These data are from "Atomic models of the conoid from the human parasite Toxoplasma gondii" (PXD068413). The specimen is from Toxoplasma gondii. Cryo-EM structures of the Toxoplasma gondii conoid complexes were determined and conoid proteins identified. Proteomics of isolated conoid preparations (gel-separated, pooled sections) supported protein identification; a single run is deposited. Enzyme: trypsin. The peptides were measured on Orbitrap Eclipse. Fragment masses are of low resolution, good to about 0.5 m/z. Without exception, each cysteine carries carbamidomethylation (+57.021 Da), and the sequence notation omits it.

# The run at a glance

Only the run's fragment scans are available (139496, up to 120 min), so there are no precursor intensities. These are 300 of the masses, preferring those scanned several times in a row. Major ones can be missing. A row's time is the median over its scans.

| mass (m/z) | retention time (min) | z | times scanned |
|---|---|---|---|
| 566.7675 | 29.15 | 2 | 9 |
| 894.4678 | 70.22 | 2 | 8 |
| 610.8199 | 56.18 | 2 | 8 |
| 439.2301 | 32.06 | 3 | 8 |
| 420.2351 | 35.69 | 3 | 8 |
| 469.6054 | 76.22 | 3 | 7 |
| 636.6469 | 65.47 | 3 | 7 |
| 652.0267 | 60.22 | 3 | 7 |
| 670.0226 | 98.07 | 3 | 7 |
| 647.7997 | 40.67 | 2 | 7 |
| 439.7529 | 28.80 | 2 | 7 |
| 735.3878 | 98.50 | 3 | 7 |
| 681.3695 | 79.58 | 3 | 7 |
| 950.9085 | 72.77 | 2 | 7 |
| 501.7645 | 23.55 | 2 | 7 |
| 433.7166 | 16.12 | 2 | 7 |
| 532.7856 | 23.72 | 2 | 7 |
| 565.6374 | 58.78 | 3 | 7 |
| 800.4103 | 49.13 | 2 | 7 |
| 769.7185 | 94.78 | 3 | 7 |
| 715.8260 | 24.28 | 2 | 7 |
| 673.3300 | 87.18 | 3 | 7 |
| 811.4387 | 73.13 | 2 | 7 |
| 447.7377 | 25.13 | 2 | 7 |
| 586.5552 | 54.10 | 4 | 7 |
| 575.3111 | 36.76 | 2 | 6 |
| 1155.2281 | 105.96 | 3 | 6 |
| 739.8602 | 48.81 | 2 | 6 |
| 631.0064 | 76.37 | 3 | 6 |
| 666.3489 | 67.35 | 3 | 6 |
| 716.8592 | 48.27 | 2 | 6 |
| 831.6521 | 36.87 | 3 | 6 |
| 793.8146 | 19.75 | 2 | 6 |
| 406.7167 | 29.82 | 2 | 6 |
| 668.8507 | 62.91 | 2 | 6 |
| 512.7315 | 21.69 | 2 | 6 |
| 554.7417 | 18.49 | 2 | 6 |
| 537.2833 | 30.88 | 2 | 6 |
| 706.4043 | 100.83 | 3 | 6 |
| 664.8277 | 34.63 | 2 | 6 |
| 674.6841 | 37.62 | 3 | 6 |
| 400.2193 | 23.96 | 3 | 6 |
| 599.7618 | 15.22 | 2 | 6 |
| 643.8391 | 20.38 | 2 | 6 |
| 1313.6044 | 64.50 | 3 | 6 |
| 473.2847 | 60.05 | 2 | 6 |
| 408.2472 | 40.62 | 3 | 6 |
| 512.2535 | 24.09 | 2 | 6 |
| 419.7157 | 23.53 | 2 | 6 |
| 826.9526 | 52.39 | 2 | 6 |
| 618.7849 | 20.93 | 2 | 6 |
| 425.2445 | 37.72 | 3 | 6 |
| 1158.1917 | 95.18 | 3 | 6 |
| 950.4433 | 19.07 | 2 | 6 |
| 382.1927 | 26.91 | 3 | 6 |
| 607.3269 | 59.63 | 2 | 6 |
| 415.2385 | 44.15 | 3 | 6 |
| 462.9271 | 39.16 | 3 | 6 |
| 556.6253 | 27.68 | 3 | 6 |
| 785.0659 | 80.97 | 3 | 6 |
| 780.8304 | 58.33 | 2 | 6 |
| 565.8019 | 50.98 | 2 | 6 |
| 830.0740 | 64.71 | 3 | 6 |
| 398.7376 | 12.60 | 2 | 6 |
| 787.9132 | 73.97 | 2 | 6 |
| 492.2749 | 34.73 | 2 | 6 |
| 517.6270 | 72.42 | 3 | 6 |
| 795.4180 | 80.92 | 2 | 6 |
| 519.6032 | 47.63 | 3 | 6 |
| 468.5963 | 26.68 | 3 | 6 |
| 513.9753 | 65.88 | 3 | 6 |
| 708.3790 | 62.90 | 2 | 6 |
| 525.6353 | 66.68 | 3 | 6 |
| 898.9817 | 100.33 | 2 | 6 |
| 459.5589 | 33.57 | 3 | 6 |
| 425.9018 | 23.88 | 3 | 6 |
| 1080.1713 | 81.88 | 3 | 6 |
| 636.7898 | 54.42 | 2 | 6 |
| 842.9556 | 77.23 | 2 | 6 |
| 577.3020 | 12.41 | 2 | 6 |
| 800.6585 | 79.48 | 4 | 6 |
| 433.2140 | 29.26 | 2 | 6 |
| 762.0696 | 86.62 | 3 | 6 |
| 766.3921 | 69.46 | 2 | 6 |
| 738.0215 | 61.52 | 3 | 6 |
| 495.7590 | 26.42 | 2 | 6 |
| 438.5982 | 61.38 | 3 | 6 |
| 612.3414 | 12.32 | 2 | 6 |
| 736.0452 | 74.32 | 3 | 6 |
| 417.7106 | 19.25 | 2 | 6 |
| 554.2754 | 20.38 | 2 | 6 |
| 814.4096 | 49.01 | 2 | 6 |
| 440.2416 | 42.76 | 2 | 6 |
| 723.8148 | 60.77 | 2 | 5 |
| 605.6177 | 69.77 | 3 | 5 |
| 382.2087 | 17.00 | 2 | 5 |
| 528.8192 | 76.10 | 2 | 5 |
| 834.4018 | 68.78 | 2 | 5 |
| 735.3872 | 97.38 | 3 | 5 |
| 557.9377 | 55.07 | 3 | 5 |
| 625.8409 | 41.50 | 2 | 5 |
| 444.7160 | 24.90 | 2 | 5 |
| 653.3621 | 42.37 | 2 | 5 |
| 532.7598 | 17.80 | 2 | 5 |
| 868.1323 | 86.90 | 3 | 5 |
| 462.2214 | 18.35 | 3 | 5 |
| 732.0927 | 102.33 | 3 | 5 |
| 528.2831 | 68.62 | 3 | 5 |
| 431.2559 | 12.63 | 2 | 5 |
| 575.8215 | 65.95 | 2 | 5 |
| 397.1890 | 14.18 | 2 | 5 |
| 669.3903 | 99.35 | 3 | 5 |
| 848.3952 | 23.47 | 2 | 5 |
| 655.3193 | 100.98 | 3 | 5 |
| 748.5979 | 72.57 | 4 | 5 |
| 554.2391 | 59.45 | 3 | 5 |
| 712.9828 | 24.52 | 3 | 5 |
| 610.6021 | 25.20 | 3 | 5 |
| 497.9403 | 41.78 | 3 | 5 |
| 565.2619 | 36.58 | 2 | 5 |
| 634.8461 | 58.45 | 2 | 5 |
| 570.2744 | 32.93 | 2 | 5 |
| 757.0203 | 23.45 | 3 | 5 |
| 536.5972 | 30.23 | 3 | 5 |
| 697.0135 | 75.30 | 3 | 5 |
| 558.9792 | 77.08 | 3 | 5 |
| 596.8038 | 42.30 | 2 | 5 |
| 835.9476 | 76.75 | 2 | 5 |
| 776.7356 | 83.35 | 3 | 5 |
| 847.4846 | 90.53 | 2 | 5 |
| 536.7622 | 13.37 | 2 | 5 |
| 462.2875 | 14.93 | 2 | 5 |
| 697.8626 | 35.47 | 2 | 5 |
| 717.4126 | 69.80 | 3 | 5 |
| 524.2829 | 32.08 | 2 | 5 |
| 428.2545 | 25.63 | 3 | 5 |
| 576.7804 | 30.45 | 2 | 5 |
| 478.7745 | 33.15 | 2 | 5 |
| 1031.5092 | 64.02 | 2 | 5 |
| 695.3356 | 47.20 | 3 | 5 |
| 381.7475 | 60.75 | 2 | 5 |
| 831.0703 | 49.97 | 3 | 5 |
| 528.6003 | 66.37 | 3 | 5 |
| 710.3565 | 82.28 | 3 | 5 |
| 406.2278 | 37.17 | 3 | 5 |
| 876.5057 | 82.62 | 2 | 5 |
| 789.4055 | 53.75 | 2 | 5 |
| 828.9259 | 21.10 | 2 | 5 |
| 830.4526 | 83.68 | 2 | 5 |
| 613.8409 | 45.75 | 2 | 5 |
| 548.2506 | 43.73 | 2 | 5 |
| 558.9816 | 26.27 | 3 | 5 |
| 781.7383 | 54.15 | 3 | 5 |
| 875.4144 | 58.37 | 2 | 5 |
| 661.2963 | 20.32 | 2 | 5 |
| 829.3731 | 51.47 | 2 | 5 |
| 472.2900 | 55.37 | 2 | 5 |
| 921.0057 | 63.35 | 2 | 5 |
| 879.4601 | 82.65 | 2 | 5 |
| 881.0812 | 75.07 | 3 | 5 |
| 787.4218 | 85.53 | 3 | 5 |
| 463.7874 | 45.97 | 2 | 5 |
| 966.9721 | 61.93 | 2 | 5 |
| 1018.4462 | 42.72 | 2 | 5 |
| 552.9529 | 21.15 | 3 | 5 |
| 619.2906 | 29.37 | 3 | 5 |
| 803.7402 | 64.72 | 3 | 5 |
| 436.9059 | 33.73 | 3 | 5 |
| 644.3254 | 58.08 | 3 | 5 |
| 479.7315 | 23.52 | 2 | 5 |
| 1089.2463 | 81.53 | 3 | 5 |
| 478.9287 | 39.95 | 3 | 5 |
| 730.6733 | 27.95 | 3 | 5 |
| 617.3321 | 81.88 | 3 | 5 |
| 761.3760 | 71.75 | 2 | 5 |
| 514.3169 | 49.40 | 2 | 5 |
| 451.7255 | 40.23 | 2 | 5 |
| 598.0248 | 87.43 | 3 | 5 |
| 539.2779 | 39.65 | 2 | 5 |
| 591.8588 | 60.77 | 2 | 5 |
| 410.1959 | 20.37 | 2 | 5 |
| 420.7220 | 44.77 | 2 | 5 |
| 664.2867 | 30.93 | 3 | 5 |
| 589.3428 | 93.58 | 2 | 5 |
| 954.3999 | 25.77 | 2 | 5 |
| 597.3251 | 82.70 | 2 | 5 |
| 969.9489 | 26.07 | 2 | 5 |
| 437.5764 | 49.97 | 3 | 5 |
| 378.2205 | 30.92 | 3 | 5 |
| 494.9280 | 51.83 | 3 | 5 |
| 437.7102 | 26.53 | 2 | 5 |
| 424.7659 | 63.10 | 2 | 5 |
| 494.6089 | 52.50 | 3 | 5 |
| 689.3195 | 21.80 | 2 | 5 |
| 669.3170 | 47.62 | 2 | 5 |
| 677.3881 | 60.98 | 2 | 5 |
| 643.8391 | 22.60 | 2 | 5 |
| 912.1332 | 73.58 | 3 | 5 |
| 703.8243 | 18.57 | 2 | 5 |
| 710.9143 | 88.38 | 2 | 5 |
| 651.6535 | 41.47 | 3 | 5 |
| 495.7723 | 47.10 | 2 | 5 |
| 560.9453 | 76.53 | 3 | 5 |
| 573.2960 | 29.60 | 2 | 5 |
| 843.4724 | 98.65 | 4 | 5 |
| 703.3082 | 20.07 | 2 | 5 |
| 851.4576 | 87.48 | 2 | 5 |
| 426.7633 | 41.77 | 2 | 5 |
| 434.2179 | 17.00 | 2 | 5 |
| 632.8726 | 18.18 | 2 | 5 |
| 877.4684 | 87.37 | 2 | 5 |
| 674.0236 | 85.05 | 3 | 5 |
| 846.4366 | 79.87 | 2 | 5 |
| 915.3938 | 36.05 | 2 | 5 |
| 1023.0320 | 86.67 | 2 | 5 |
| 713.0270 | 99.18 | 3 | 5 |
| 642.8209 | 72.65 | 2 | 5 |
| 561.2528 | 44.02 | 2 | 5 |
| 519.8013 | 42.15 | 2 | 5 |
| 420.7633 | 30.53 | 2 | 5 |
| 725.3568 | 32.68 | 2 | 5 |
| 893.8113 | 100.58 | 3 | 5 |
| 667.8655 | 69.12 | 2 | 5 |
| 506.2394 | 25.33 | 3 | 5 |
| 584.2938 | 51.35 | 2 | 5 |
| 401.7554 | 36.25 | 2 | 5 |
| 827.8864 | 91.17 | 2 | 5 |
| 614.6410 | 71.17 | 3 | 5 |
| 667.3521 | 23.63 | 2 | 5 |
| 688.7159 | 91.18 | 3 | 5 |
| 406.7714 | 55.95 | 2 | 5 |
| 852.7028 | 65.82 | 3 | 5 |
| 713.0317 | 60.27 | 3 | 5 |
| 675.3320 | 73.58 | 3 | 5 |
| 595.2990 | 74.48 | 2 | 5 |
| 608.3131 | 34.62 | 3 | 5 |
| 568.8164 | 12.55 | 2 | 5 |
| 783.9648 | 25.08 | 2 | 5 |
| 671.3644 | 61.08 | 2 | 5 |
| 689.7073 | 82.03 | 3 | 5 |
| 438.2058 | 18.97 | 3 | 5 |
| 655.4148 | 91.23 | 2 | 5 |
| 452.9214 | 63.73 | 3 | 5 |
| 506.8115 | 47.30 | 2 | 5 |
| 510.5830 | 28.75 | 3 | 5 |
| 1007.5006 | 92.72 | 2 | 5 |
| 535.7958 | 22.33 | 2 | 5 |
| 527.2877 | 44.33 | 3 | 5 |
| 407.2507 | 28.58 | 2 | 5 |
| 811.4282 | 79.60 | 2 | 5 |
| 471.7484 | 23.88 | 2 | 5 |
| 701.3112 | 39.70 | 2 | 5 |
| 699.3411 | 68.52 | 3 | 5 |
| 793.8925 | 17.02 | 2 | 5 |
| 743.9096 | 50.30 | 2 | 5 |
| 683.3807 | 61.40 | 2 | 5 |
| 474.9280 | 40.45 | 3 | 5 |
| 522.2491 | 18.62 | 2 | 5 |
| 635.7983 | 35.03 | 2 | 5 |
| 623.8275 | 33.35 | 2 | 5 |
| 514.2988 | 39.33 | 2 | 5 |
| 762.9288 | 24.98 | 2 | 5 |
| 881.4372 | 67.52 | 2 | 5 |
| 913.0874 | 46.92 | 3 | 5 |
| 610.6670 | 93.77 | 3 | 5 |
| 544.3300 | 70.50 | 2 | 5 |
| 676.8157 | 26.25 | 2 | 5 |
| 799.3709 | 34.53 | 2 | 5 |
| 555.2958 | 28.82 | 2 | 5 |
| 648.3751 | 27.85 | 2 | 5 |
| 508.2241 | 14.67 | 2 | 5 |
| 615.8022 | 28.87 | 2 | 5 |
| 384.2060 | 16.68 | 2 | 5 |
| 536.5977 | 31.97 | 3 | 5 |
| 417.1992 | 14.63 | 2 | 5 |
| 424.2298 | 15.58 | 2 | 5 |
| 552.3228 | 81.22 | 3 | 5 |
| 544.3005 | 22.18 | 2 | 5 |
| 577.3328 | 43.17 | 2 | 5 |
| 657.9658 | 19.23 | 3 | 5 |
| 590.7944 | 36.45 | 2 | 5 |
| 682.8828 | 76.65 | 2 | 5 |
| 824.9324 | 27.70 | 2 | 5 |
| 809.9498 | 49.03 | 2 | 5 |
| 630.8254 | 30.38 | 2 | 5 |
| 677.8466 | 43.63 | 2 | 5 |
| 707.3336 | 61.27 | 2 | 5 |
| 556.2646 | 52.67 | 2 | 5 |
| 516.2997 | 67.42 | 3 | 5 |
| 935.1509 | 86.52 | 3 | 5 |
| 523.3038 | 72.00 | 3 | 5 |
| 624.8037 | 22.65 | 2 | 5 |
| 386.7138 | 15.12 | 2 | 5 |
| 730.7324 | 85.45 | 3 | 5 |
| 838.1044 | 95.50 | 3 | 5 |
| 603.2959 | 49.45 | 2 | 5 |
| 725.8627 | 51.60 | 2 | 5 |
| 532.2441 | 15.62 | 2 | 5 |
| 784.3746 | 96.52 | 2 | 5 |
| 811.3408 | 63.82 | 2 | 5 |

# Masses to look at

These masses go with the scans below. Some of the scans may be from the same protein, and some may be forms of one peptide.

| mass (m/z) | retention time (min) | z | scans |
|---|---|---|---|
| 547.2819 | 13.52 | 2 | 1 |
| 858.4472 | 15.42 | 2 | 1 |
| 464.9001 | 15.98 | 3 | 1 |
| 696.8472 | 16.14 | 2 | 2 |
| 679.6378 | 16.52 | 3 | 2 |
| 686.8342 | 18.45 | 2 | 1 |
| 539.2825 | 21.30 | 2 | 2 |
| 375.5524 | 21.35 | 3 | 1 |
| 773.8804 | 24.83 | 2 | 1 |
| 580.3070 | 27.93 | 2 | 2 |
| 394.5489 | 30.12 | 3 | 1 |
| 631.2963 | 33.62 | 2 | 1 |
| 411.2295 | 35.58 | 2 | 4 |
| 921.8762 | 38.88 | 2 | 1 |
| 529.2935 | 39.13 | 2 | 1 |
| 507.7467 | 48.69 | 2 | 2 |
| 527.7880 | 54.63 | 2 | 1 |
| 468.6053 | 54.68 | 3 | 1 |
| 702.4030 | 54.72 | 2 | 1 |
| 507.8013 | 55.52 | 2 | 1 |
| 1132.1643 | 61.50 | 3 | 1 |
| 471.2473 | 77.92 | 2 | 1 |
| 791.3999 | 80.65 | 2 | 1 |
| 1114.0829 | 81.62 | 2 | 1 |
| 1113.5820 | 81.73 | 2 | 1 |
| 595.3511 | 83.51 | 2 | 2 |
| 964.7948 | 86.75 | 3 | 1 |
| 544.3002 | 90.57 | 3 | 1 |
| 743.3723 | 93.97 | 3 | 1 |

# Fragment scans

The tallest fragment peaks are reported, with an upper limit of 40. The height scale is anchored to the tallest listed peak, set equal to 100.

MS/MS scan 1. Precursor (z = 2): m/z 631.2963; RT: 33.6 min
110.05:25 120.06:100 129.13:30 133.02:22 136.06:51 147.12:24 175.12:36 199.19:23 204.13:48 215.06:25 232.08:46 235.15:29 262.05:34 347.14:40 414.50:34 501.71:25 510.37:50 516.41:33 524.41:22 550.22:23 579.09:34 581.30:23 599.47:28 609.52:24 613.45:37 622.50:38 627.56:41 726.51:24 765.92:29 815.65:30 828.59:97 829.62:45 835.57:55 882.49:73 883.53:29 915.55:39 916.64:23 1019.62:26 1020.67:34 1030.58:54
Ions assigned:
m/z 175.12: y(1) +R
m/z 828.59: y(7)
m/z 915.55: y(8) +S
m/z 1030.58: y(9) +D
m/z 232.08: b(2) +CA
m/z 347.14: b(3) +D
m/z 215.06: b(2)-NH3
m/z 133.02: a(1)
m/z 204.13: a(2)
m/z 622.50: prec-H2O^2
m/z 829.62: y(7)+i
m/z 916.64: y(8)+i
ID: CADSPELSNLR
Reliability: 90%
From: Glycerol-3-phosphate-acyltransferase (TGRH88_072770, A0A7J6K375)

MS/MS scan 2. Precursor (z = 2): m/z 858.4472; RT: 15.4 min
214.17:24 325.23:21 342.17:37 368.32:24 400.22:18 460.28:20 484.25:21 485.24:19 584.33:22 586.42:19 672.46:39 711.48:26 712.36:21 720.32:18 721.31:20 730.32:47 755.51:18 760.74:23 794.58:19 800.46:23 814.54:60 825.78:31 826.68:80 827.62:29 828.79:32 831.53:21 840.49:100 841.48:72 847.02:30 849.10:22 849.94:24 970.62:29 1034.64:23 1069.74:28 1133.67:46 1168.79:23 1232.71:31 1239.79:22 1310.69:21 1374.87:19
Ions assigned:
m/z 672.46: y(6)
m/z 800.46: y(7) +K
m/z 1034.64: y(9) +SM(ox)
m/z 1133.67: y(10) +V
m/z 1232.71: y(11) +V
m/z 1374.87: y(13) +AA
m/z 214.17: b(3) +AAA
m/z 342.17: b(4) +Q
m/z 484.25: b(6) +AA
m/z 325.23: b(4)-NH3
ID: AAAQAAVVSM(ox)KPNQASR
Reliability: 90%
From: DEAD box protein 1 (TGME49_207430, S8FF75)

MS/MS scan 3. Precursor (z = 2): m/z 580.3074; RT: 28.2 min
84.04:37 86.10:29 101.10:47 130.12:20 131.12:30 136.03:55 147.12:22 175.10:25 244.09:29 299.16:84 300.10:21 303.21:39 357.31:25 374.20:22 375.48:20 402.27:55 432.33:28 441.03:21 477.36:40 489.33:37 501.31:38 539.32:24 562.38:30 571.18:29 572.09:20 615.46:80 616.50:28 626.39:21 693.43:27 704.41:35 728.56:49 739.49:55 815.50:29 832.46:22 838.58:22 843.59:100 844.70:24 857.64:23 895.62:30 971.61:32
Ions assigned:
m/z 175.10: y(1) +R
m/z 303.21: y(3) +AG
m/z 402.27: y(4) +V
m/z 501.31: y(5) +V
m/z 615.46: y(6) +N
m/z 728.56: y(7) +L
m/z 843.59: y(8) +D
m/z 971.61: y(9) +Q
m/z 432.33: b(4)
m/z 857.64: b(8)
m/z 299.16: b(3)-H2O
m/z 86.10: imm L/I
m/z 616.50: y(6)+i
m/z 844.70: y(8)+i
ID: STQDLNVVAGR
Reliability: 99%
From: Metal cation transporter, ZIP family protein (TGME49_254080, S8FDI8)

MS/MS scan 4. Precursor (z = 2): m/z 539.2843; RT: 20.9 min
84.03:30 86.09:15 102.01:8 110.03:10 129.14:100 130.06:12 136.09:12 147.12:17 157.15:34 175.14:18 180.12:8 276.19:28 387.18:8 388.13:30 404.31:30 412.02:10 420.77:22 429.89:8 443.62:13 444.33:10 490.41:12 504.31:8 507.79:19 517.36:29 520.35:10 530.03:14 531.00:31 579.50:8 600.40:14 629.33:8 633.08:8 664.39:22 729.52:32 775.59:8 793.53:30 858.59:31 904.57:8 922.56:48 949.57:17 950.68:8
Ions assigned:
m/z 147.12: y(1) +K
m/z 949.57: y(9)
m/z 729.52: b(7)
m/z 129.14: y(1)-H2O
m/z 517.36: y(5)-H2O
m/z 86.09: imm L/I
m/z 950.68: y(9)+i
ID: KGEDIVSAMK
Reliability: 90%
From: DnaJ family chaperone, putative (TGME49_311240, A0A125YKU4)

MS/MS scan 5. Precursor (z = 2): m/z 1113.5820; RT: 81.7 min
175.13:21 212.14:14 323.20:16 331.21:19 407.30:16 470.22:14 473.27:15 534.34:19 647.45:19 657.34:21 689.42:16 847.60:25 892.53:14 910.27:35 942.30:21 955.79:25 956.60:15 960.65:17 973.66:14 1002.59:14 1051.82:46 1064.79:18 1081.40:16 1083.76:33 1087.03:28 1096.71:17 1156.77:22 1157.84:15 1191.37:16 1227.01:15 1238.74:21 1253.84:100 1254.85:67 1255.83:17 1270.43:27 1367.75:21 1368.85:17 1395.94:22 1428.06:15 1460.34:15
Ions assigned:
m/z 175.13: y(1) +R
m/z 534.34: y(5)
m/z 647.45: y(6) +L
m/z 847.60: y(8) +SI
m/z 960.65: y(9) +L
m/z 1156.77: y(11) +PV
m/z 1253.84: y(12) +P
m/z 1367.75: y(13) +N
m/z 955.79: y(18)^2
m/z 973.66: b(10)
m/z 1238.74: a(13)
m/z 1157.84: y(11)+i
m/z 1254.85: y(12)+i
m/z 1368.85: y(13)+i
ID: SASAPLGM(ox)QNPPVLSILGNSTR
Reliability: 90%
From: Glycerol-3-phosphate-acyltransferase (TGRH88_072770, A0A7J6K375)

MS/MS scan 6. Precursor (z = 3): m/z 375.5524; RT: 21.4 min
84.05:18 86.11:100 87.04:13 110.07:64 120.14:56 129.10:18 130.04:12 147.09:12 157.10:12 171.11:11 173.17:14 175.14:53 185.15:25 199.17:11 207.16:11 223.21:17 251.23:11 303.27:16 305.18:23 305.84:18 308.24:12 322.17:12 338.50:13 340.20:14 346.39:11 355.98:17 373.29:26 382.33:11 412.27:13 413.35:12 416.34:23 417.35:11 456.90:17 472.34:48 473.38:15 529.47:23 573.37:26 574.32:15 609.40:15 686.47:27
Ions assigned:
m/z 175.14: y(1) +R
m/z 373.29: y(3) +VV
m/z 472.34: y(4) +V
m/z 609.40: y(5) +H
m/z 355.98: y(6)^2 +T
m/z 456.90: y(8)^2 +SD
m/z 157.10: y(1)-H2O
m/z 185.15: a(2)
m/z 305.18: y(5)^2 or y(8)^3
m/z 86.11: imm L/I
m/z 110.07: imm H
m/z 473.38: y(4)+i
ID: VLSDTHVVVR
Reliability: 99%
From: Glycerol-3-phosphate-acyltransferase (TGRH88_072770, A0A7J6K375)

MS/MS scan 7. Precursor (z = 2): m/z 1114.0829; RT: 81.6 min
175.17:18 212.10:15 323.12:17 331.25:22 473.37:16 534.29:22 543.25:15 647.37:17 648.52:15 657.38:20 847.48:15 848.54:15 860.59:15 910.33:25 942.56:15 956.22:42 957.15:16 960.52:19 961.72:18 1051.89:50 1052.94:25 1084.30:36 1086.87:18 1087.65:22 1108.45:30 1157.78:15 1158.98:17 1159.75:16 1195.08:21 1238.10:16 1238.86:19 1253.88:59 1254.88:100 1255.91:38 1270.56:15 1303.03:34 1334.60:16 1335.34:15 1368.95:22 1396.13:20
Ions assigned:
m/z 175.17: y(1) +R
m/z 534.29: y(5)
m/z 647.37: y(6) +L
m/z 847.48: y(8) +SI
m/z 960.52: y(9) +L
m/z 1253.88: y(12) +PPV
m/z 942.56: y(9)-H2O
ID: SASAPLGM(ox)QNPPVLSILGNSTR isolated at M+1
Reliability: 85%
From: Glycerol-3-phosphate-acyltransferase (TGRH88_072770, A0A7J6K375)

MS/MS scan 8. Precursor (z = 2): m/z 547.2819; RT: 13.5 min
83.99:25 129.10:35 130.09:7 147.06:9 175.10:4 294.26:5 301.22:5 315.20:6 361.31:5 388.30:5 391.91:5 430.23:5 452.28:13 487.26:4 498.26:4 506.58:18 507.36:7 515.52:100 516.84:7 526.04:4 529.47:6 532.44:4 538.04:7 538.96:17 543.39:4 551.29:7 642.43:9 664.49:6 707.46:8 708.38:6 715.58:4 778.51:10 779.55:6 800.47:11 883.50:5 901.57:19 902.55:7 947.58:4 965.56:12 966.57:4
Ions assigned:
m/z 147.06: y(1) +K
m/z 294.26: y(2) +M(ox)
m/z 452.28: y(4) +SA
m/z 551.29: y(5) +V
m/z 664.49: y(6) +I
m/z 965.56: y(9) +GED
m/z 315.20: b(3) +KGE
m/z 430.23: b(4) +D
m/z 543.39: b(5) +I
m/z 642.43: b(6) +V
m/z 800.47: b(8) +SA
m/z 129.10: y(1)-H2O
m/z 966.57: y(9)+i
ID: KGEDIVSAM(ox)K
Reliability: 99%
From: DnaJ family chaperone, putative (TGME49_311240, A0A125YKU4)

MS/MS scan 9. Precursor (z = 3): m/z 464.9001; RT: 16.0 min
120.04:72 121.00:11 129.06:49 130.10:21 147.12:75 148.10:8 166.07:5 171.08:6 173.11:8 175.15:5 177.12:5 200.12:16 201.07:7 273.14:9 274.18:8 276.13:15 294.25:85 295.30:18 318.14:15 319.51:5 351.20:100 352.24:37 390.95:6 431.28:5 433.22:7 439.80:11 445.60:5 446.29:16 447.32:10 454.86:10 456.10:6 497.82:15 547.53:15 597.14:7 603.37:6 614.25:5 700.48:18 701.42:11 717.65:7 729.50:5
Ions assigned:
m/z 175.15: y(1) +R
m/z 166.07: y(2)^2 +R
m/z 446.29: y(3) +D
m/z 433.22: y(6)^2 +YQQ
m/z 497.82: y(7)^2 +E
m/z 547.53: y(8)^2 +V
m/z 597.14: y(9)^2 +V
m/z 200.12: b(4)^2
m/z 173.11: a(2)
ID: EAVVEYQQDRR
Reliability: 99%
From: Glycerol-3-phosphate-acyltransferase (TGRH88_072770, A0A7J6K375)

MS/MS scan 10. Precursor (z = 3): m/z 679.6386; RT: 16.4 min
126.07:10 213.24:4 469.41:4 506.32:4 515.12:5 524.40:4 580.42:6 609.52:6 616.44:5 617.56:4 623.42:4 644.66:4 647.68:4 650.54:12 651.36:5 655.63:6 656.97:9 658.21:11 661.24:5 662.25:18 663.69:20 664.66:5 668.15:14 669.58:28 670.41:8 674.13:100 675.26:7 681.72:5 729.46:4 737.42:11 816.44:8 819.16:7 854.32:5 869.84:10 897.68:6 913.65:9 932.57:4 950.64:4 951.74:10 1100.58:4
Ions assigned:
m/z 658.21: y(5)
m/z 729.46: y(6) +A
m/z 816.44: y(7) +S
m/z 1100.58: y(11)
m/z 950.64: y(20)^2
m/z 623.42: b(7)
m/z 737.42: b(8) +N
m/z 469.41: b(10)^2 +LS
m/z 674.13: prec-H2O^3
ID: HGNAAGDNLSGGGLSAGEHCR
Reliability: 90%
From: Metal cation transporter, ZIP family protein (TGME49_254080, S8FDI8)

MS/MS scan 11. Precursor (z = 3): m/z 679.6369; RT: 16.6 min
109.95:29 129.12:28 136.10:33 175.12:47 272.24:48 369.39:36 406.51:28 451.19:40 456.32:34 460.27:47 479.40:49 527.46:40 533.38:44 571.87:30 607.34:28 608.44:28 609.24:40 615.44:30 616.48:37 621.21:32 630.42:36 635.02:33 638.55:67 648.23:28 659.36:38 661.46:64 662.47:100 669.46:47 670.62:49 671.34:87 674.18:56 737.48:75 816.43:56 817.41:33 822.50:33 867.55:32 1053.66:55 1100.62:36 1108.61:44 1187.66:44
The same precursor as scan 10 and at about the same time. The peaks in common include scan 10's b(8), y(7) and y(11).
Ions assigned:
m/z 175.12: y(1) +R
m/z 816.43: y(7)
m/z 1100.62: y(11)
m/z 1187.66: y(12) +S
m/z 615.44: y(19)^3
m/z 451.19: b(5)
m/z 737.48: b(8) +GDN
m/z 369.39: b(8)^2
m/z 1108.61: b(13)
m/z 817.41: y(7)+i
ID: HGNAAGDNLSGGGLSAGEHCR
Reliability: 90%
From: Metal cation transporter, ZIP family protein (TGME49_254080, S8FDI8)

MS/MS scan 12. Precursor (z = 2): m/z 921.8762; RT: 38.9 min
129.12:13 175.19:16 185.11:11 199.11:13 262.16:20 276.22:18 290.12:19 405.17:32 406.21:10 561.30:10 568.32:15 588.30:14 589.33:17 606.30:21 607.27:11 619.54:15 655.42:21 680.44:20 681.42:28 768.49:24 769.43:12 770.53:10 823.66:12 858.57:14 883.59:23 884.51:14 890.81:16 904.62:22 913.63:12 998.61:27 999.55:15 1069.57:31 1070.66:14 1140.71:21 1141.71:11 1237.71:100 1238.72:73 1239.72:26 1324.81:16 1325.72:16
Ions assigned:
m/z 175.19: y(1) +R
m/z 276.22: y(2) +T
m/z 568.32: y(4) +YE
m/z 655.42: y(5) +S
m/z 768.49: y(6) +L
m/z 883.59: y(7) +D
m/z 998.61: y(8) +D
m/z 1069.57: y(9) +A
m/z 1140.71: y(10) +A
m/z 1237.71: y(11) +P
m/z 619.54: y(11)^2
m/z 1324.81: y(12) +S
m/z 290.12: b(2) +CE
m/z 405.17: b(3) +D
m/z 606.30: b(5) +NS
m/z 588.30: b(5)-H2O
m/z 589.33: b(5)-NH3
m/z 262.16: a(2)
m/z 406.21: b(3)+i
m/z 769.43: y(6)+i
m/z 884.51: y(7)+i
m/z 999.55: y(8)+i
m/z 1070.66: y(9)+i
m/z 1141.71: y(10)+i
m/z 1238.72: y(11)+i
m/z 1325.72: y(12)+i
ID: CEDNSPAADDLSYETR
Reliability: 99%
From: Metal cation transporter, ZIP family protein (TGME49_254080, S8FDI8)

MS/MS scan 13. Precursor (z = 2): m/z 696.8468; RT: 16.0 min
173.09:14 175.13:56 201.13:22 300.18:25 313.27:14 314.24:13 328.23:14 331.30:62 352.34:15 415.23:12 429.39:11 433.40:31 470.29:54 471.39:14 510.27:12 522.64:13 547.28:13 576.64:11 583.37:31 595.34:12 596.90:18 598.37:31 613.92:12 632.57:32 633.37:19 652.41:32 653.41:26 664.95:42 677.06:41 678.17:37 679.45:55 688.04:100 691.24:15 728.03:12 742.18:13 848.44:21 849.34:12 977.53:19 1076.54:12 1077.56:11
The same neutral mass as scan 9, in a different charge state and at about the same time. The peaks in common include scan 9's y(1), y(6)^2, y(8)^2 and y(9)^2.
Ions assigned:
m/z 175.13: y(1) +R
m/z 331.30: y(2) +R
m/z 433.40: y(6)^2
m/z 547.28: y(8)^2 +VE
m/z 596.90: y(9)^2 +V
m/z 632.57: y(10)^2 +A
m/z 201.13: b(2) +EA
m/z 300.18: b(3) +V
m/z 691.24: b(6) +VEY
m/z 313.27: y(2)-H2O
m/z 848.44: y(6)-NH3
m/z 977.53: y(7)-NH3
m/z 1076.54: y(8)-NH3
m/z 510.27: b(5)-H2O
m/z 173.09: a(2)
m/z 688.04: prec-H2O^2
m/z 849.34: y(6)-NH3+i
ID: EAVVEYQQDRR
Reliability: 99%
From: Glycerol-3-phosphate-acyltransferase (TGRH88_072770, A0A7J6K375)

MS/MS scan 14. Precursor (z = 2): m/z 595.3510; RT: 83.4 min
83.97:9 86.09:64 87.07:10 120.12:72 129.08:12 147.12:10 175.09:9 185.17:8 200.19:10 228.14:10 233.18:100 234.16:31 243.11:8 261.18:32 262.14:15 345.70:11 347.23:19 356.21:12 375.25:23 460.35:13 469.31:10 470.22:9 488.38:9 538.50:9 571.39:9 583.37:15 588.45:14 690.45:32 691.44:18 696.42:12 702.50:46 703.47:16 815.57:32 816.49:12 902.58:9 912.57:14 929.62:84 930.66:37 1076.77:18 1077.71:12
Ions assigned:
m/z 147.12: y(1) +K
m/z 460.35: y(4) +LLS
m/z 588.45: y(5) +Q
m/z 702.50: y(6) +N
m/z 815.57: y(7) +L
m/z 929.62: y(8) +N
m/z 1076.77: y(9) +F
m/z 261.18: b(2) +LF
m/z 375.25: b(3) +N
m/z 488.38: b(4) +L
m/z 129.08: y(1)-H2O
m/z 571.39: y(5)-NH3
m/z 912.57: y(8)-NH3
m/z 243.11: b(2)-H2O
m/z 233.18: a(2)
m/z 347.23: a(3) or y(3)
m/z 120.12: imm F
m/z 703.47: y(6)+i
m/z 816.49: y(7)+i
m/z 930.66: y(8)+i
m/z 1077.71: y(9)+i
ID: LFNLNQLLSK
Reliability: 99%
From: Glycerol-3-phosphate-acyltransferase (TGRH88_072770, A0A7J6K375)

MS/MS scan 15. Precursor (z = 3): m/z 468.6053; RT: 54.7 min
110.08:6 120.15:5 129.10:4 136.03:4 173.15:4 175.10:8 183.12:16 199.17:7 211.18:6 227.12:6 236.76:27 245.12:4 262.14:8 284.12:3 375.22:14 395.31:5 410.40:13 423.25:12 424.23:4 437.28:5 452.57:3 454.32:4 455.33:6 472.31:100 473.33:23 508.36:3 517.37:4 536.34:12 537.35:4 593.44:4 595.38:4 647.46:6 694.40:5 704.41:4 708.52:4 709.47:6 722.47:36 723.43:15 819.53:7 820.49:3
Ions assigned:
m/z 175.10: y(1) +R
m/z 262.14: y(2) +S
m/z 375.22: y(3) +I
m/z 472.31: y(4) +P
m/z 236.76: y(4)^2
m/z 173.15: b(2) +AT
m/z 423.25: b(4) +IH
m/z 536.34: b(5) +I
m/z 593.44: b(6) +G
m/z 722.47: b(7) +E
m/z 819.53: b(8) +P
m/z 410.40: b(8)^2
m/z 245.12: y(2)-NH3
m/z 454.32: y(4)-H2O
m/z 455.33: y(4)-NH3
m/z 704.41: b(7)-H2O
m/z 508.36: a(5)
m/z 110.08: imm H
m/z 424.23: b(4)+i
m/z 473.33: y(4)+i
m/z 537.35: b(5)+i
m/z 723.43: b(7)+i
m/z 820.49: b(8)+i
ID: ATIHIGEPIPISR
Reliability: 99%
From: Glycerol-3-phosphate-acyltransferase (TGRH88_072770, A0A7J6K375)

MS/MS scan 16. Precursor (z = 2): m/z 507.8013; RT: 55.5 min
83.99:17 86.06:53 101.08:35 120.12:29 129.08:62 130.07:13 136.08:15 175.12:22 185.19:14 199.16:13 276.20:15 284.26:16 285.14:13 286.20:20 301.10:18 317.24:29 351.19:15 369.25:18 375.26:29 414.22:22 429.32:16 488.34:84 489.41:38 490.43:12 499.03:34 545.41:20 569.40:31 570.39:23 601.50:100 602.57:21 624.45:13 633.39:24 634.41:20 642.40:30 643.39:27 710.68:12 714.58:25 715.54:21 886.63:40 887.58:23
Ions assigned:
m/z 175.12: y(1) +R
m/z 276.20: y(2) +T
m/z 375.26: y(3) +V
m/z 488.34: y(4) +I
m/z 601.50: y(5) +L
m/z 714.58: y(6) +L
m/z 886.63: y(8) +GD
m/z 129.08: b(2) +GA
m/z 301.10: b(4) +GD
m/z 414.22: b(5) +L
m/z 101.08: a(2)
m/z 499.03: prec-H2O^2
m/z 86.06: imm L/I
m/z 602.57: y(5)+i
m/z 887.58: y(8)+i
ID: GAGDLLIVTR
Reliability: 99%
From: Transmembrane protein (TGME49_286770, S8GGM9)

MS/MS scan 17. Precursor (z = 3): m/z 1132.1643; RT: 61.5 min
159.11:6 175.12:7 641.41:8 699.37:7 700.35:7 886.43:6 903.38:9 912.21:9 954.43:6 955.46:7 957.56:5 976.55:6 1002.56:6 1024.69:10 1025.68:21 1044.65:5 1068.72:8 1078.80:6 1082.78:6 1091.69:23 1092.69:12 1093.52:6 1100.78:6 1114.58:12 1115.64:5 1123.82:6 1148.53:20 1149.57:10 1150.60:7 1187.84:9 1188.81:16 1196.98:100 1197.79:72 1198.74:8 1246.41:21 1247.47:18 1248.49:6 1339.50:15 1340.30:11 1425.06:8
Ions assigned:
m/z 175.12: y(1) +R
m/z 954.43: y(7)
m/z 1247.47: y(10) +VGH
m/z 912.21: y(16)^2
m/z 1091.69: y(20)^2
m/z 1196.98: y(22)^2 +PL
m/z 1246.41: y(23)^2 +V
m/z 903.38: b(8)
m/z 1002.56: b(9) +V
m/z 1123.82: b(22)^2
m/z 699.37: b(7)-H2O
m/z 886.43: b(8)-NH3
m/z 1114.58: b(22)-H2O^2
m/z 1187.84: y(22)-H2O^2 or y(22)-NH3^2
m/z 1339.50: y(24)^2 or b(13)-NH3
m/z 159.11: imm W
m/z 1248.49: y(10)+i
ID: SENSEGIWVPLGSSQASTQSTVGHCEENSCR isolated at M+1
Reliability: 65%
Competing matches: SENSEGIWVPLGSSQASTQSTVGHCEEN(deam)SCR (20%)
From: Metal cation transporter, ZIP family protein (TGME49_254080, S8FDI8)

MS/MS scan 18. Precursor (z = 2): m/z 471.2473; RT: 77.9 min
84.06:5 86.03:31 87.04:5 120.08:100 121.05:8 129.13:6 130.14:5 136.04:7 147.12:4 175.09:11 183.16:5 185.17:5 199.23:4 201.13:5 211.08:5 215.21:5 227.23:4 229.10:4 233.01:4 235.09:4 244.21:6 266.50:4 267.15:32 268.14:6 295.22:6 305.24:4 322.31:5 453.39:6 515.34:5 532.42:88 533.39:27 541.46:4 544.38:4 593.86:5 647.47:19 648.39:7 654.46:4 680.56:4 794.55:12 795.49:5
Ions assigned:
m/z 175.09: y(1) +R
m/z 322.31: y(2) +F
m/z 532.42: y(4) +PL
m/z 647.47: y(5) +D
m/z 794.55: y(6) +F
m/z 295.22: b(2) +FF
m/z 305.24: y(2)-NH3
m/z 515.34: y(4)-NH3
m/z 267.15: a(2)
m/z 86.03: imm L/I
m/z 533.39: y(4)+i
m/z 648.39: y(5)+i
m/z 795.49: y(6)+i
ID: FFDPLFR
Reliability: 98%
From: Uncharacterized protein (TGME49_207800, A0A125YG13)

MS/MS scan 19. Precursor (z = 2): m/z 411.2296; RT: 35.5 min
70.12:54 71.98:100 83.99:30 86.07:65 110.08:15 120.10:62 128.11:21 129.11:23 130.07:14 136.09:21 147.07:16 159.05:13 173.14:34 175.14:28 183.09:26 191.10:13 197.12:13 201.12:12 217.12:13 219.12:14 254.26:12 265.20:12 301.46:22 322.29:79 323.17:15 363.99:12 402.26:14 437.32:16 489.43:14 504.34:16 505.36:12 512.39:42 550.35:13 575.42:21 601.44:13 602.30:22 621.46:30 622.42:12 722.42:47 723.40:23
Ions assigned:
m/z 175.14: y(1) +R
m/z 322.29: y(2) +F
m/z 437.32: y(3) +D
m/z 550.35: y(4) +I
m/z 621.46: y(5) +A
m/z 722.42: y(6) +T
m/z 201.12: b(2) +VT
m/z 254.26: b(3)-H2O
m/z 173.14: a(2)
m/z 402.26: prec-H2O^2
m/z 86.07: imm L/I
m/z 120.10: imm F
m/z 622.42: y(5)+i
m/z 723.40: y(6)+i
ID: VTAIDFR
Reliability: 98%

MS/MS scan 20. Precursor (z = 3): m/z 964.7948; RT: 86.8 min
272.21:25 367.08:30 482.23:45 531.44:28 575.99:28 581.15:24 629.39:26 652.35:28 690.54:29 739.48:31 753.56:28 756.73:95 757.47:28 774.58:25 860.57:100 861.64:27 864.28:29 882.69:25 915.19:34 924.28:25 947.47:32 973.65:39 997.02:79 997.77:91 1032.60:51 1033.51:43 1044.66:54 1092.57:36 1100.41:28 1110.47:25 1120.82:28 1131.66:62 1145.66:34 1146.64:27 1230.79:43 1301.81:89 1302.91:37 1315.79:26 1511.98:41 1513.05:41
Ions assigned:
m/z 860.57: y(8)
m/z 1032.60: y(10) +GD
m/z 1145.66: y(11) +L
m/z 1301.81: y(13) +GV
m/z 1511.98: y(15) +PL
m/z 756.73: y(15)^2
m/z 997.02: y(20)^2
m/z 1120.82: y(22)^2 +SC
m/z 652.35: b(6)
m/z 739.48: b(14)^2 or b(7)
m/z 861.64: y(8)+i
m/z 1146.64: y(11)+i
m/z 1302.91: y(13)+i
m/z 1513.05: y(15)+i
ID: M(ox)DAGNFSCPGIVDPLGVLGDSAGDNIRK isolated at M+1
Reliability: 85%
Competing matches: M(ox)DAGNFSCPGIVDPLGVLGDSAGDN(deam)IRK (5%)
From: DEAD box protein 1 (TGME49_207430, S8FF75)

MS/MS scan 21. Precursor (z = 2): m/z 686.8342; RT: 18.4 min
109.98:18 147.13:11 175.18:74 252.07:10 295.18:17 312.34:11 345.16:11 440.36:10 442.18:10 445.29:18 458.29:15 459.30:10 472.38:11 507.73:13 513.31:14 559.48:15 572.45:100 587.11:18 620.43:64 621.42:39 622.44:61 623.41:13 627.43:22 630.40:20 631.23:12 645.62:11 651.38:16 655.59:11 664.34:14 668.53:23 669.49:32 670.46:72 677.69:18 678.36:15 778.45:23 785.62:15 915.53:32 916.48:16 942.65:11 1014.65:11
Ions assigned:
m/z 175.18: y(1) +R
m/z 664.34: y(5)
m/z 778.45: y(6) +N
m/z 915.53: y(7) +H
m/z 1014.65: y(8) +V
m/z 507.73: y(8)^2
m/z 587.11: y(10)^2 +SA
m/z 630.40: y(11)^2 +S
m/z 458.29: b(5)
m/z 440.36: b(5)-H2O
m/z 677.69: prec-H2O^2
m/z 109.98: imm H
m/z 916.48: y(7)+i
ID: ISSAVHNWSSER
Reliability: 99%
From: Metal cation transporter, ZIP family protein (TGME49_254080, S8FDI8)

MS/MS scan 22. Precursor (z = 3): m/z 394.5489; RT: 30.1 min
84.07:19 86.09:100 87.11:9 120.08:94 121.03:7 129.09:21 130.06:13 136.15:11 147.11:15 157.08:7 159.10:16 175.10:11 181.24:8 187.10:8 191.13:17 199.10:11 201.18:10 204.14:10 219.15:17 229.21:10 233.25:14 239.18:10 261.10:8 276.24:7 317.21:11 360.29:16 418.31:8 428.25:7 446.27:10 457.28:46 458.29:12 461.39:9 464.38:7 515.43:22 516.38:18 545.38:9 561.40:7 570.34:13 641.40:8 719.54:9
Ions assigned:
m/z 147.11: y(1) +K
m/z 464.38: y(4) +PGY
m/z 719.54: y(6) +VR
m/z 461.39: y(8)^2 +SD
m/z 261.10: b(2) +FL
m/z 129.09: y(1)-H2O
m/z 446.27: y(4)-H2O
m/z 86.09: imm L/I
m/z 120.08: imm F
m/z 136.15: imm Y
ID: FLSDVRPGYK
Reliability: 90%
From: Glycerol-3-phosphate-acyltransferase (TGRH88_072770, A0A7J6K375)

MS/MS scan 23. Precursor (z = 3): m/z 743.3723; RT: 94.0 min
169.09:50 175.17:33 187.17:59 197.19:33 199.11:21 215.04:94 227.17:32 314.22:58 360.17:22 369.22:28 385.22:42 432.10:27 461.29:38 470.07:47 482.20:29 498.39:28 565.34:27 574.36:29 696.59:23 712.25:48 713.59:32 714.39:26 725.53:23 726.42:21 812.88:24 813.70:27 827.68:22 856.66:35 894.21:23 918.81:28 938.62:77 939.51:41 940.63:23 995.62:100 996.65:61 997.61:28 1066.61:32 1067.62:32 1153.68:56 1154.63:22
Ions assigned: no assignments
ID: no peptide assigned

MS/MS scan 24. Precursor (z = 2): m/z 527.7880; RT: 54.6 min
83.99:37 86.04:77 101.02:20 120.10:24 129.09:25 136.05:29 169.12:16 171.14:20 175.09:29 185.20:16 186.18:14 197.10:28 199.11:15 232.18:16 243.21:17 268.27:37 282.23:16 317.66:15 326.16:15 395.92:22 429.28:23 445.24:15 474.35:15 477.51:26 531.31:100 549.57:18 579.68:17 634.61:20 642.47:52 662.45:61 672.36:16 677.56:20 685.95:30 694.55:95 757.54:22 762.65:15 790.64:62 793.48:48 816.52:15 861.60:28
Ions assigned:
m/z 175.09: y(1) +R
m/z 474.35: y(3) +LW
m/z 642.47: y(5) +PA
m/z 757.54: y(6) +D
m/z 477.51: y(8)^2 +PV
m/z 199.11: b(2) +TP
m/z 694.55: b(7)
m/z 171.14: a(2)
m/z 86.04: imm L/I
ID: TPVDPALWR
Reliability: 99%
From: Uncharacterized protein (TGME49_207800, A0A125YG13)

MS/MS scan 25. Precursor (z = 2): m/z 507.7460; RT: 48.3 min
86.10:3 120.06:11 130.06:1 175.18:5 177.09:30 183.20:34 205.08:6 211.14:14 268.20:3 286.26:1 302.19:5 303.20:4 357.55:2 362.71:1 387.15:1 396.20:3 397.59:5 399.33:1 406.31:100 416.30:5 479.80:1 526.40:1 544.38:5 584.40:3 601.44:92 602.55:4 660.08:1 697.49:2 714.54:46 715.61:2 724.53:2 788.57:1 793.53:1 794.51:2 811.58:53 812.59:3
Ions assigned:
m/z 714.54: y(8)
m/z 416.30: b(4)
m/z 544.38: b(6) +AG
m/z 601.44: b(7) +G
m/z 811.58: b(9) +LP
m/z 399.33: b(4)-NH3
m/z 526.40: b(6)-H2O
m/z 584.40: b(7)-NH3
m/z 793.53: b(9)-H2O
m/z 794.51: b(9)-NH3
m/z 602.55: b(7)+i
m/z 715.61: y(8)+i
m/z 812.59: b(9)+i
ID: GENDAGGLPGK
Reliability: 45%
Competing matches: EPEGPVSSGR (5%)
From: Glycerol-3-phosphate-acyltransferase (TGRH88_072770, A0A7J6K375), if the peptide is right

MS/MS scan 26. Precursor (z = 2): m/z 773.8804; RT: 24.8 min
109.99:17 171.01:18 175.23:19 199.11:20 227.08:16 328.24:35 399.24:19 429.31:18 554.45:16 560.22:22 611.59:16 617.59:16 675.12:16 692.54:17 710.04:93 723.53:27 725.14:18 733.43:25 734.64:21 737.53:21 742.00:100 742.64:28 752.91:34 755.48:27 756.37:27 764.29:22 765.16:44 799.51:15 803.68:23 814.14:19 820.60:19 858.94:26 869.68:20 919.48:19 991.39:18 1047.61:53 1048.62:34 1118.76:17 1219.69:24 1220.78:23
Ions assigned:
m/z 820.60: y(6)
m/z 919.48: y(7) +V
m/z 1047.61: y(9) +GA
m/z 1118.76: y(10) +A
m/z 1219.69: y(11) +T
m/z 675.12: y(12)^2 +E
m/z 723.53: y(13)^2 +P
m/z 199.11: b(2) +TP
m/z 328.24: b(3) +E
m/z 429.31: b(4) +T
m/z 765.16: prec-H2O^2
m/z 1048.62: y(9)+i
m/z 1220.78: y(11)+i
ID: TPETAGAVCELDRK
Reliability: 99%
From: Glycerol-3-phosphate-acyltransferase (TGRH88_072770, A0A7J6K375)

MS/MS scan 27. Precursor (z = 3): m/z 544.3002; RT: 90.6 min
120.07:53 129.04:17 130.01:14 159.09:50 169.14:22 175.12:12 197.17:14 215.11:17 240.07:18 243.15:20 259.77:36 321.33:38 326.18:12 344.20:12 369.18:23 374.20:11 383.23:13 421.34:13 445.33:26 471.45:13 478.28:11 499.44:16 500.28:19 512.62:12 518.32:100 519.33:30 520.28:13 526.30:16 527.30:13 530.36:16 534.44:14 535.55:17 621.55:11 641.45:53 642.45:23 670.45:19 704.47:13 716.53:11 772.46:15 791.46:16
Ions assigned:
m/z 374.20: y(3) +NLK
m/z 445.33: y(4) +A
m/z 641.45: y(6) +PV
m/z 321.33: y(6)^2
m/z 621.55: y(12)^2
m/z 243.15: b(2) +LE
m/z 772.46: b(7)
m/z 535.55: b(10)-H2O^2
m/z 215.11: a(2)
m/z 120.07: imm F
m/z 642.45: y(6)+i
ID: LEFPVEGFAPVANLK
Reliability: 99%
From: DEAD box protein 1 (TGME49_207430, S8FF75)

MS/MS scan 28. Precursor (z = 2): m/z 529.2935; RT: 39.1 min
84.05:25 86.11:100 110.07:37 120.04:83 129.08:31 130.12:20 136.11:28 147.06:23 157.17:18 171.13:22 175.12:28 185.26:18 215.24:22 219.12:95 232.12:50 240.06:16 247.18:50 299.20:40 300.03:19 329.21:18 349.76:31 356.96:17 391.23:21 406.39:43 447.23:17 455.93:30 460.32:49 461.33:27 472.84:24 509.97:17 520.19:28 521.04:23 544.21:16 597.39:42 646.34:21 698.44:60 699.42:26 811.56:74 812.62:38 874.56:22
Ions assigned:
m/z 175.12: y(1) +R
m/z 232.12: y(2) +G
m/z 460.32: y(4) +LD
m/z 597.39: y(5) +H
m/z 299.20: y(5)^2
m/z 698.44: y(6) +T
m/z 349.76: y(6)^2
m/z 811.56: y(7) +L
m/z 406.39: y(7)^2
m/z 455.93: y(8)^2 +V
m/z 247.18: b(2) +FV
m/z 157.17: y(1)-H2O
m/z 215.24: y(2)-NH3
m/z 329.21: y(3)-H2O
m/z 219.12: a(2)
m/z 520.19: prec-H2O^2
m/z 86.11: imm L/I
m/z 110.07: imm H
m/z 699.42: y(6)+i
m/z 812.62: y(7)+i
ID: FVLTHLDGR
Reliability: 99%
From: DnaJ family chaperone, putative (TGME49_311240, A0A125YKU4)

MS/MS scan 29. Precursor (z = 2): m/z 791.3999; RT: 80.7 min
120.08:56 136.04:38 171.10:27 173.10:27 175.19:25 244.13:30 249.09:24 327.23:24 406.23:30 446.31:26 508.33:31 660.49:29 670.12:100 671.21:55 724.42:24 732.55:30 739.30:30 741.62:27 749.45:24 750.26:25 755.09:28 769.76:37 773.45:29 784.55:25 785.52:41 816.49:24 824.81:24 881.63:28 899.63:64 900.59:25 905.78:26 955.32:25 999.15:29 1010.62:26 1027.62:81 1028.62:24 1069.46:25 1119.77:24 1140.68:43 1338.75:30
Ions assigned:
m/z 175.19: y(1) +R
m/z 508.33: y(4) +GLY
m/z 784.55: y(6) +LY
m/z 899.63: y(7) +D
m/z 1027.62: y(8) +Q
m/z 1140.68: y(9) +L
m/z 1338.75: y(11) +PT
m/z 670.12: y(11)^2
m/z 244.13: b(2) +EN
m/z 1010.62: y(8)-NH3
m/z 136.04: imm Y
m/z 900.59: y(7)+i
m/z 1028.62: y(8)+i
ID: ENPTLQDLYGLYR
Reliability: 99%
From: Uncharacterized protein (TGME49_207800, A0A125YG13)

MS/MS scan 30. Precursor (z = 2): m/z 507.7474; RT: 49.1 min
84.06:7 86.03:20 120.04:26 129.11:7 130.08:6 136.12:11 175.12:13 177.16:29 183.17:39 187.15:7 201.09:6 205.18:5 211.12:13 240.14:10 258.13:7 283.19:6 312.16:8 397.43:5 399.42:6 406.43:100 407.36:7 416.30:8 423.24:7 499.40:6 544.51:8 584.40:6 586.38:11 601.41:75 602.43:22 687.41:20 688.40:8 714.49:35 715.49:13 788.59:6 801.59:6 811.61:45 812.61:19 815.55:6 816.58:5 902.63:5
Ions assigned:
m/z 714.49: y(8)
m/z 187.15: b(2) +GE
m/z 416.30: b(4) +ND
m/z 544.51: b(6) +AG
m/z 601.41: b(7) +G
m/z 811.61: b(9) +LP
m/z 397.43: y(4)-NH3
m/z 283.19: b(3)-H2O
m/z 399.42: b(4)-NH3
m/z 584.40: b(7)-NH3
m/z 602.43: b(7)+i
m/z 715.49: y(8)+i
m/z 812.61: b(9)+i
ID: GENDAGGLPGK
Reliability: 90%
From: Glycerol-3-phosphate-acyltransferase (TGRH88_072770, A0A7J6K375)

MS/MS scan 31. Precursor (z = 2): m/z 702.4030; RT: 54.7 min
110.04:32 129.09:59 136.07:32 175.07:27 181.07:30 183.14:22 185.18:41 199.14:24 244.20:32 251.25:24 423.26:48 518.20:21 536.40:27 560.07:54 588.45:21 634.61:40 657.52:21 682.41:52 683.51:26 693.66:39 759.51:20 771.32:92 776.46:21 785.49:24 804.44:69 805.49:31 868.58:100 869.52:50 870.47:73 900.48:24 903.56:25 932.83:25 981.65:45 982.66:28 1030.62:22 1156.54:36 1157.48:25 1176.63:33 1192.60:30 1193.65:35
The same neutral mass as scan 15, in a different charge state and at about the same time. The peaks in common include that scan's b(4), b(5) and y(1).
Ions assigned:
m/z 175.07: y(1) +R
m/z 682.41: y(6)
m/z 868.58: y(8) +GE
m/z 981.65: y(9) +I
m/z 560.07: y(10)^2 +H
m/z 423.26: b(4)
m/z 536.40: b(5) +I
m/z 244.20: y(2)-H2O
m/z 693.66: prec-H2O^2
m/z 110.04: imm H
m/z 683.51: y(6)+i
m/z 869.52: y(8)+i
m/z 982.66: y(9)+i
ID: ATIHIGEPIPISR
Reliability: 99%
From: Glycerol-3-phosphate-acyltransferase (TGRH88_072770, A0A7J6K375)

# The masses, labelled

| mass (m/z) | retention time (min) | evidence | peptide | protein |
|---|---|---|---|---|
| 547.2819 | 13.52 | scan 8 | KGEDIVSAM(ox)K | DnaJ family chaperone, putative (A0A125YKU4) |
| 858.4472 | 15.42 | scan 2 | AAAQAAVVSM(ox)KPNQASR | DEAD box protein 1 (S8FF75) |
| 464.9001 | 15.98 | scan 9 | EAVVEYQQDRR | Glycerol-3-phosphate-acyltransferase (A0A7J6K375) |
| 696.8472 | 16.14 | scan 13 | EAVVEYQQDRR | Glycerol-3-phosphate-acyltransferase (A0A7J6K375) |
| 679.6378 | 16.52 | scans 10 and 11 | HGNAAGDNLSGGGLSAGEHCR | Metal cation transporter, ZIP family protein (S8FDI8) |
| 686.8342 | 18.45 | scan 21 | ISSAVHNWSSER | Metal cation transporter, ZIP family protein (S8FDI8) |
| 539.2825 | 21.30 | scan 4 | KGEDIVSAMK | DnaJ family chaperone, putative (A0A125YKU4) |
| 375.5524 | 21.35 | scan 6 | VLSDTHVVVR | Glycerol-3-phosphate-acyltransferase (A0A7J6K375) |
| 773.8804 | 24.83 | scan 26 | TPETAGAVCELDRK | Glycerol-3-phosphate-acyltransferase (A0A7J6K375) |
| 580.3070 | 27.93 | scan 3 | STQDLNVVAGR | Metal cation transporter, ZIP family protein (S8FDI8) |
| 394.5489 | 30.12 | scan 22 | FLSDVRPGYK | Glycerol-3-phosphate-acyltransferase (A0A7J6K375) |
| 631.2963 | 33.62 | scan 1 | CADSPELSNLR | Glycerol-3-phosphate-acyltransferase (A0A7J6K375) |
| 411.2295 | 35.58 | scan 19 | VTAIDFR | - |
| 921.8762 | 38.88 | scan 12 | CEDNSPAADDLSYETR | Metal cation transporter, ZIP family protein (S8FDI8) |
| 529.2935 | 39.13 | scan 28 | FVLTHLDGR | DnaJ family chaperone, putative (A0A125YKU4) |
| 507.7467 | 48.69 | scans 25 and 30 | GENDAGGLPGK | Glycerol-3-phosphate-acyltransferase (A0A7J6K375) |
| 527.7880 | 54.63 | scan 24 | TPVDPALWR | Uncharacterized protein (A0A125YG13) |
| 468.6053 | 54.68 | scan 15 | ATIHIGEPIPISR | Glycerol-3-phosphate-acyltransferase (A0A7J6K375) |
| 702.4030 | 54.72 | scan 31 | ATIHIGEPIPISR | Glycerol-3-phosphate-acyltransferase (A0A7J6K375) |
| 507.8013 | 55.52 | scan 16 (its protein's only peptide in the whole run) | GAGDLLIVTR | Transmembrane protein (S8GGM9) (rests on one peptide) |
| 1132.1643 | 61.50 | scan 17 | SENSEGIWVPLGSSQASTQSTVGHCEENSCR isolated at M+1 (uncertain) | Metal cation transporter, ZIP family protein (S8FDI8) |
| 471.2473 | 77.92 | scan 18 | FFDPLFR | Uncharacterized protein (A0A125YG13) |
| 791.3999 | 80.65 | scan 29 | ENPTLQDLYGLYR | Uncharacterized protein (A0A125YG13) |
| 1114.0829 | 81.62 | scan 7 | SASAPLGM(ox)QNPPVLSILGNSTR isolated at M+1 | Glycerol-3-phosphate-acyltransferase (A0A7J6K375) |
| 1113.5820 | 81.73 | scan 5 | SASAPLGM(ox)QNPPVLSILGNSTR | Glycerol-3-phosphate-acyltransferase (A0A7J6K375) |
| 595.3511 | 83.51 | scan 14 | LFNLNQLLSK | Glycerol-3-phosphate-acyltransferase (A0A7J6K375) |
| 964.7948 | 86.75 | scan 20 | M(ox)DAGNFSCPGIVDPLGVLGDSAGDNIRK isolated at M+1 | DEAD box protein 1 (S8FF75) |
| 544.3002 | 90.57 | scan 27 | LEFPVEGFAPVANLK | DEAD box protein 1 (S8FF75) |
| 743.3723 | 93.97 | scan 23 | unassigned | - |

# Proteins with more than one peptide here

- Scans 1, 5, 6, 7, 9, 13, 14, 15, 22, 26, 30 and 31: 9 peptides of Glycerol-3-phosphate-acyltransferase (TGRH88_072770, A0A7J6K375). These scans cover residues 276-307, 320-329, 353-366, 540-550, 663-686, 735-744 and 749-759 of its 1002 residues. Scan 25 may belong here too.
- Scans 2, 20 and 27: 3 peptides of DEAD box protein 1 (TGME49_207430, S8FF75). These scans cover residues 70-86, 244-258 and 669-696 of its 768 residues.
- Scans 3, 10, 11, 12, 17 and 21: 5 peptides of Metal cation transporter, ZIP family protein (TGME49_254080, S8FDI8). These scans cover residues 110-121, 131-151, 158-173, 195-225 and 240-250 of its 490 residues.
- Scans 4, 8 and 28: 2 peptides of DnaJ family chaperone, putative (TGME49_311240, A0A125YKU4). These scans cover residues 125-134 and 296-304 of its 426 residues.
- Scans 18, 24 and 29: 3 peptides of Uncharacterized protein (TGME49_207800, A0A125YG13). These scans cover residues 123-135, 145-153 and 361-367 of its 421 residues.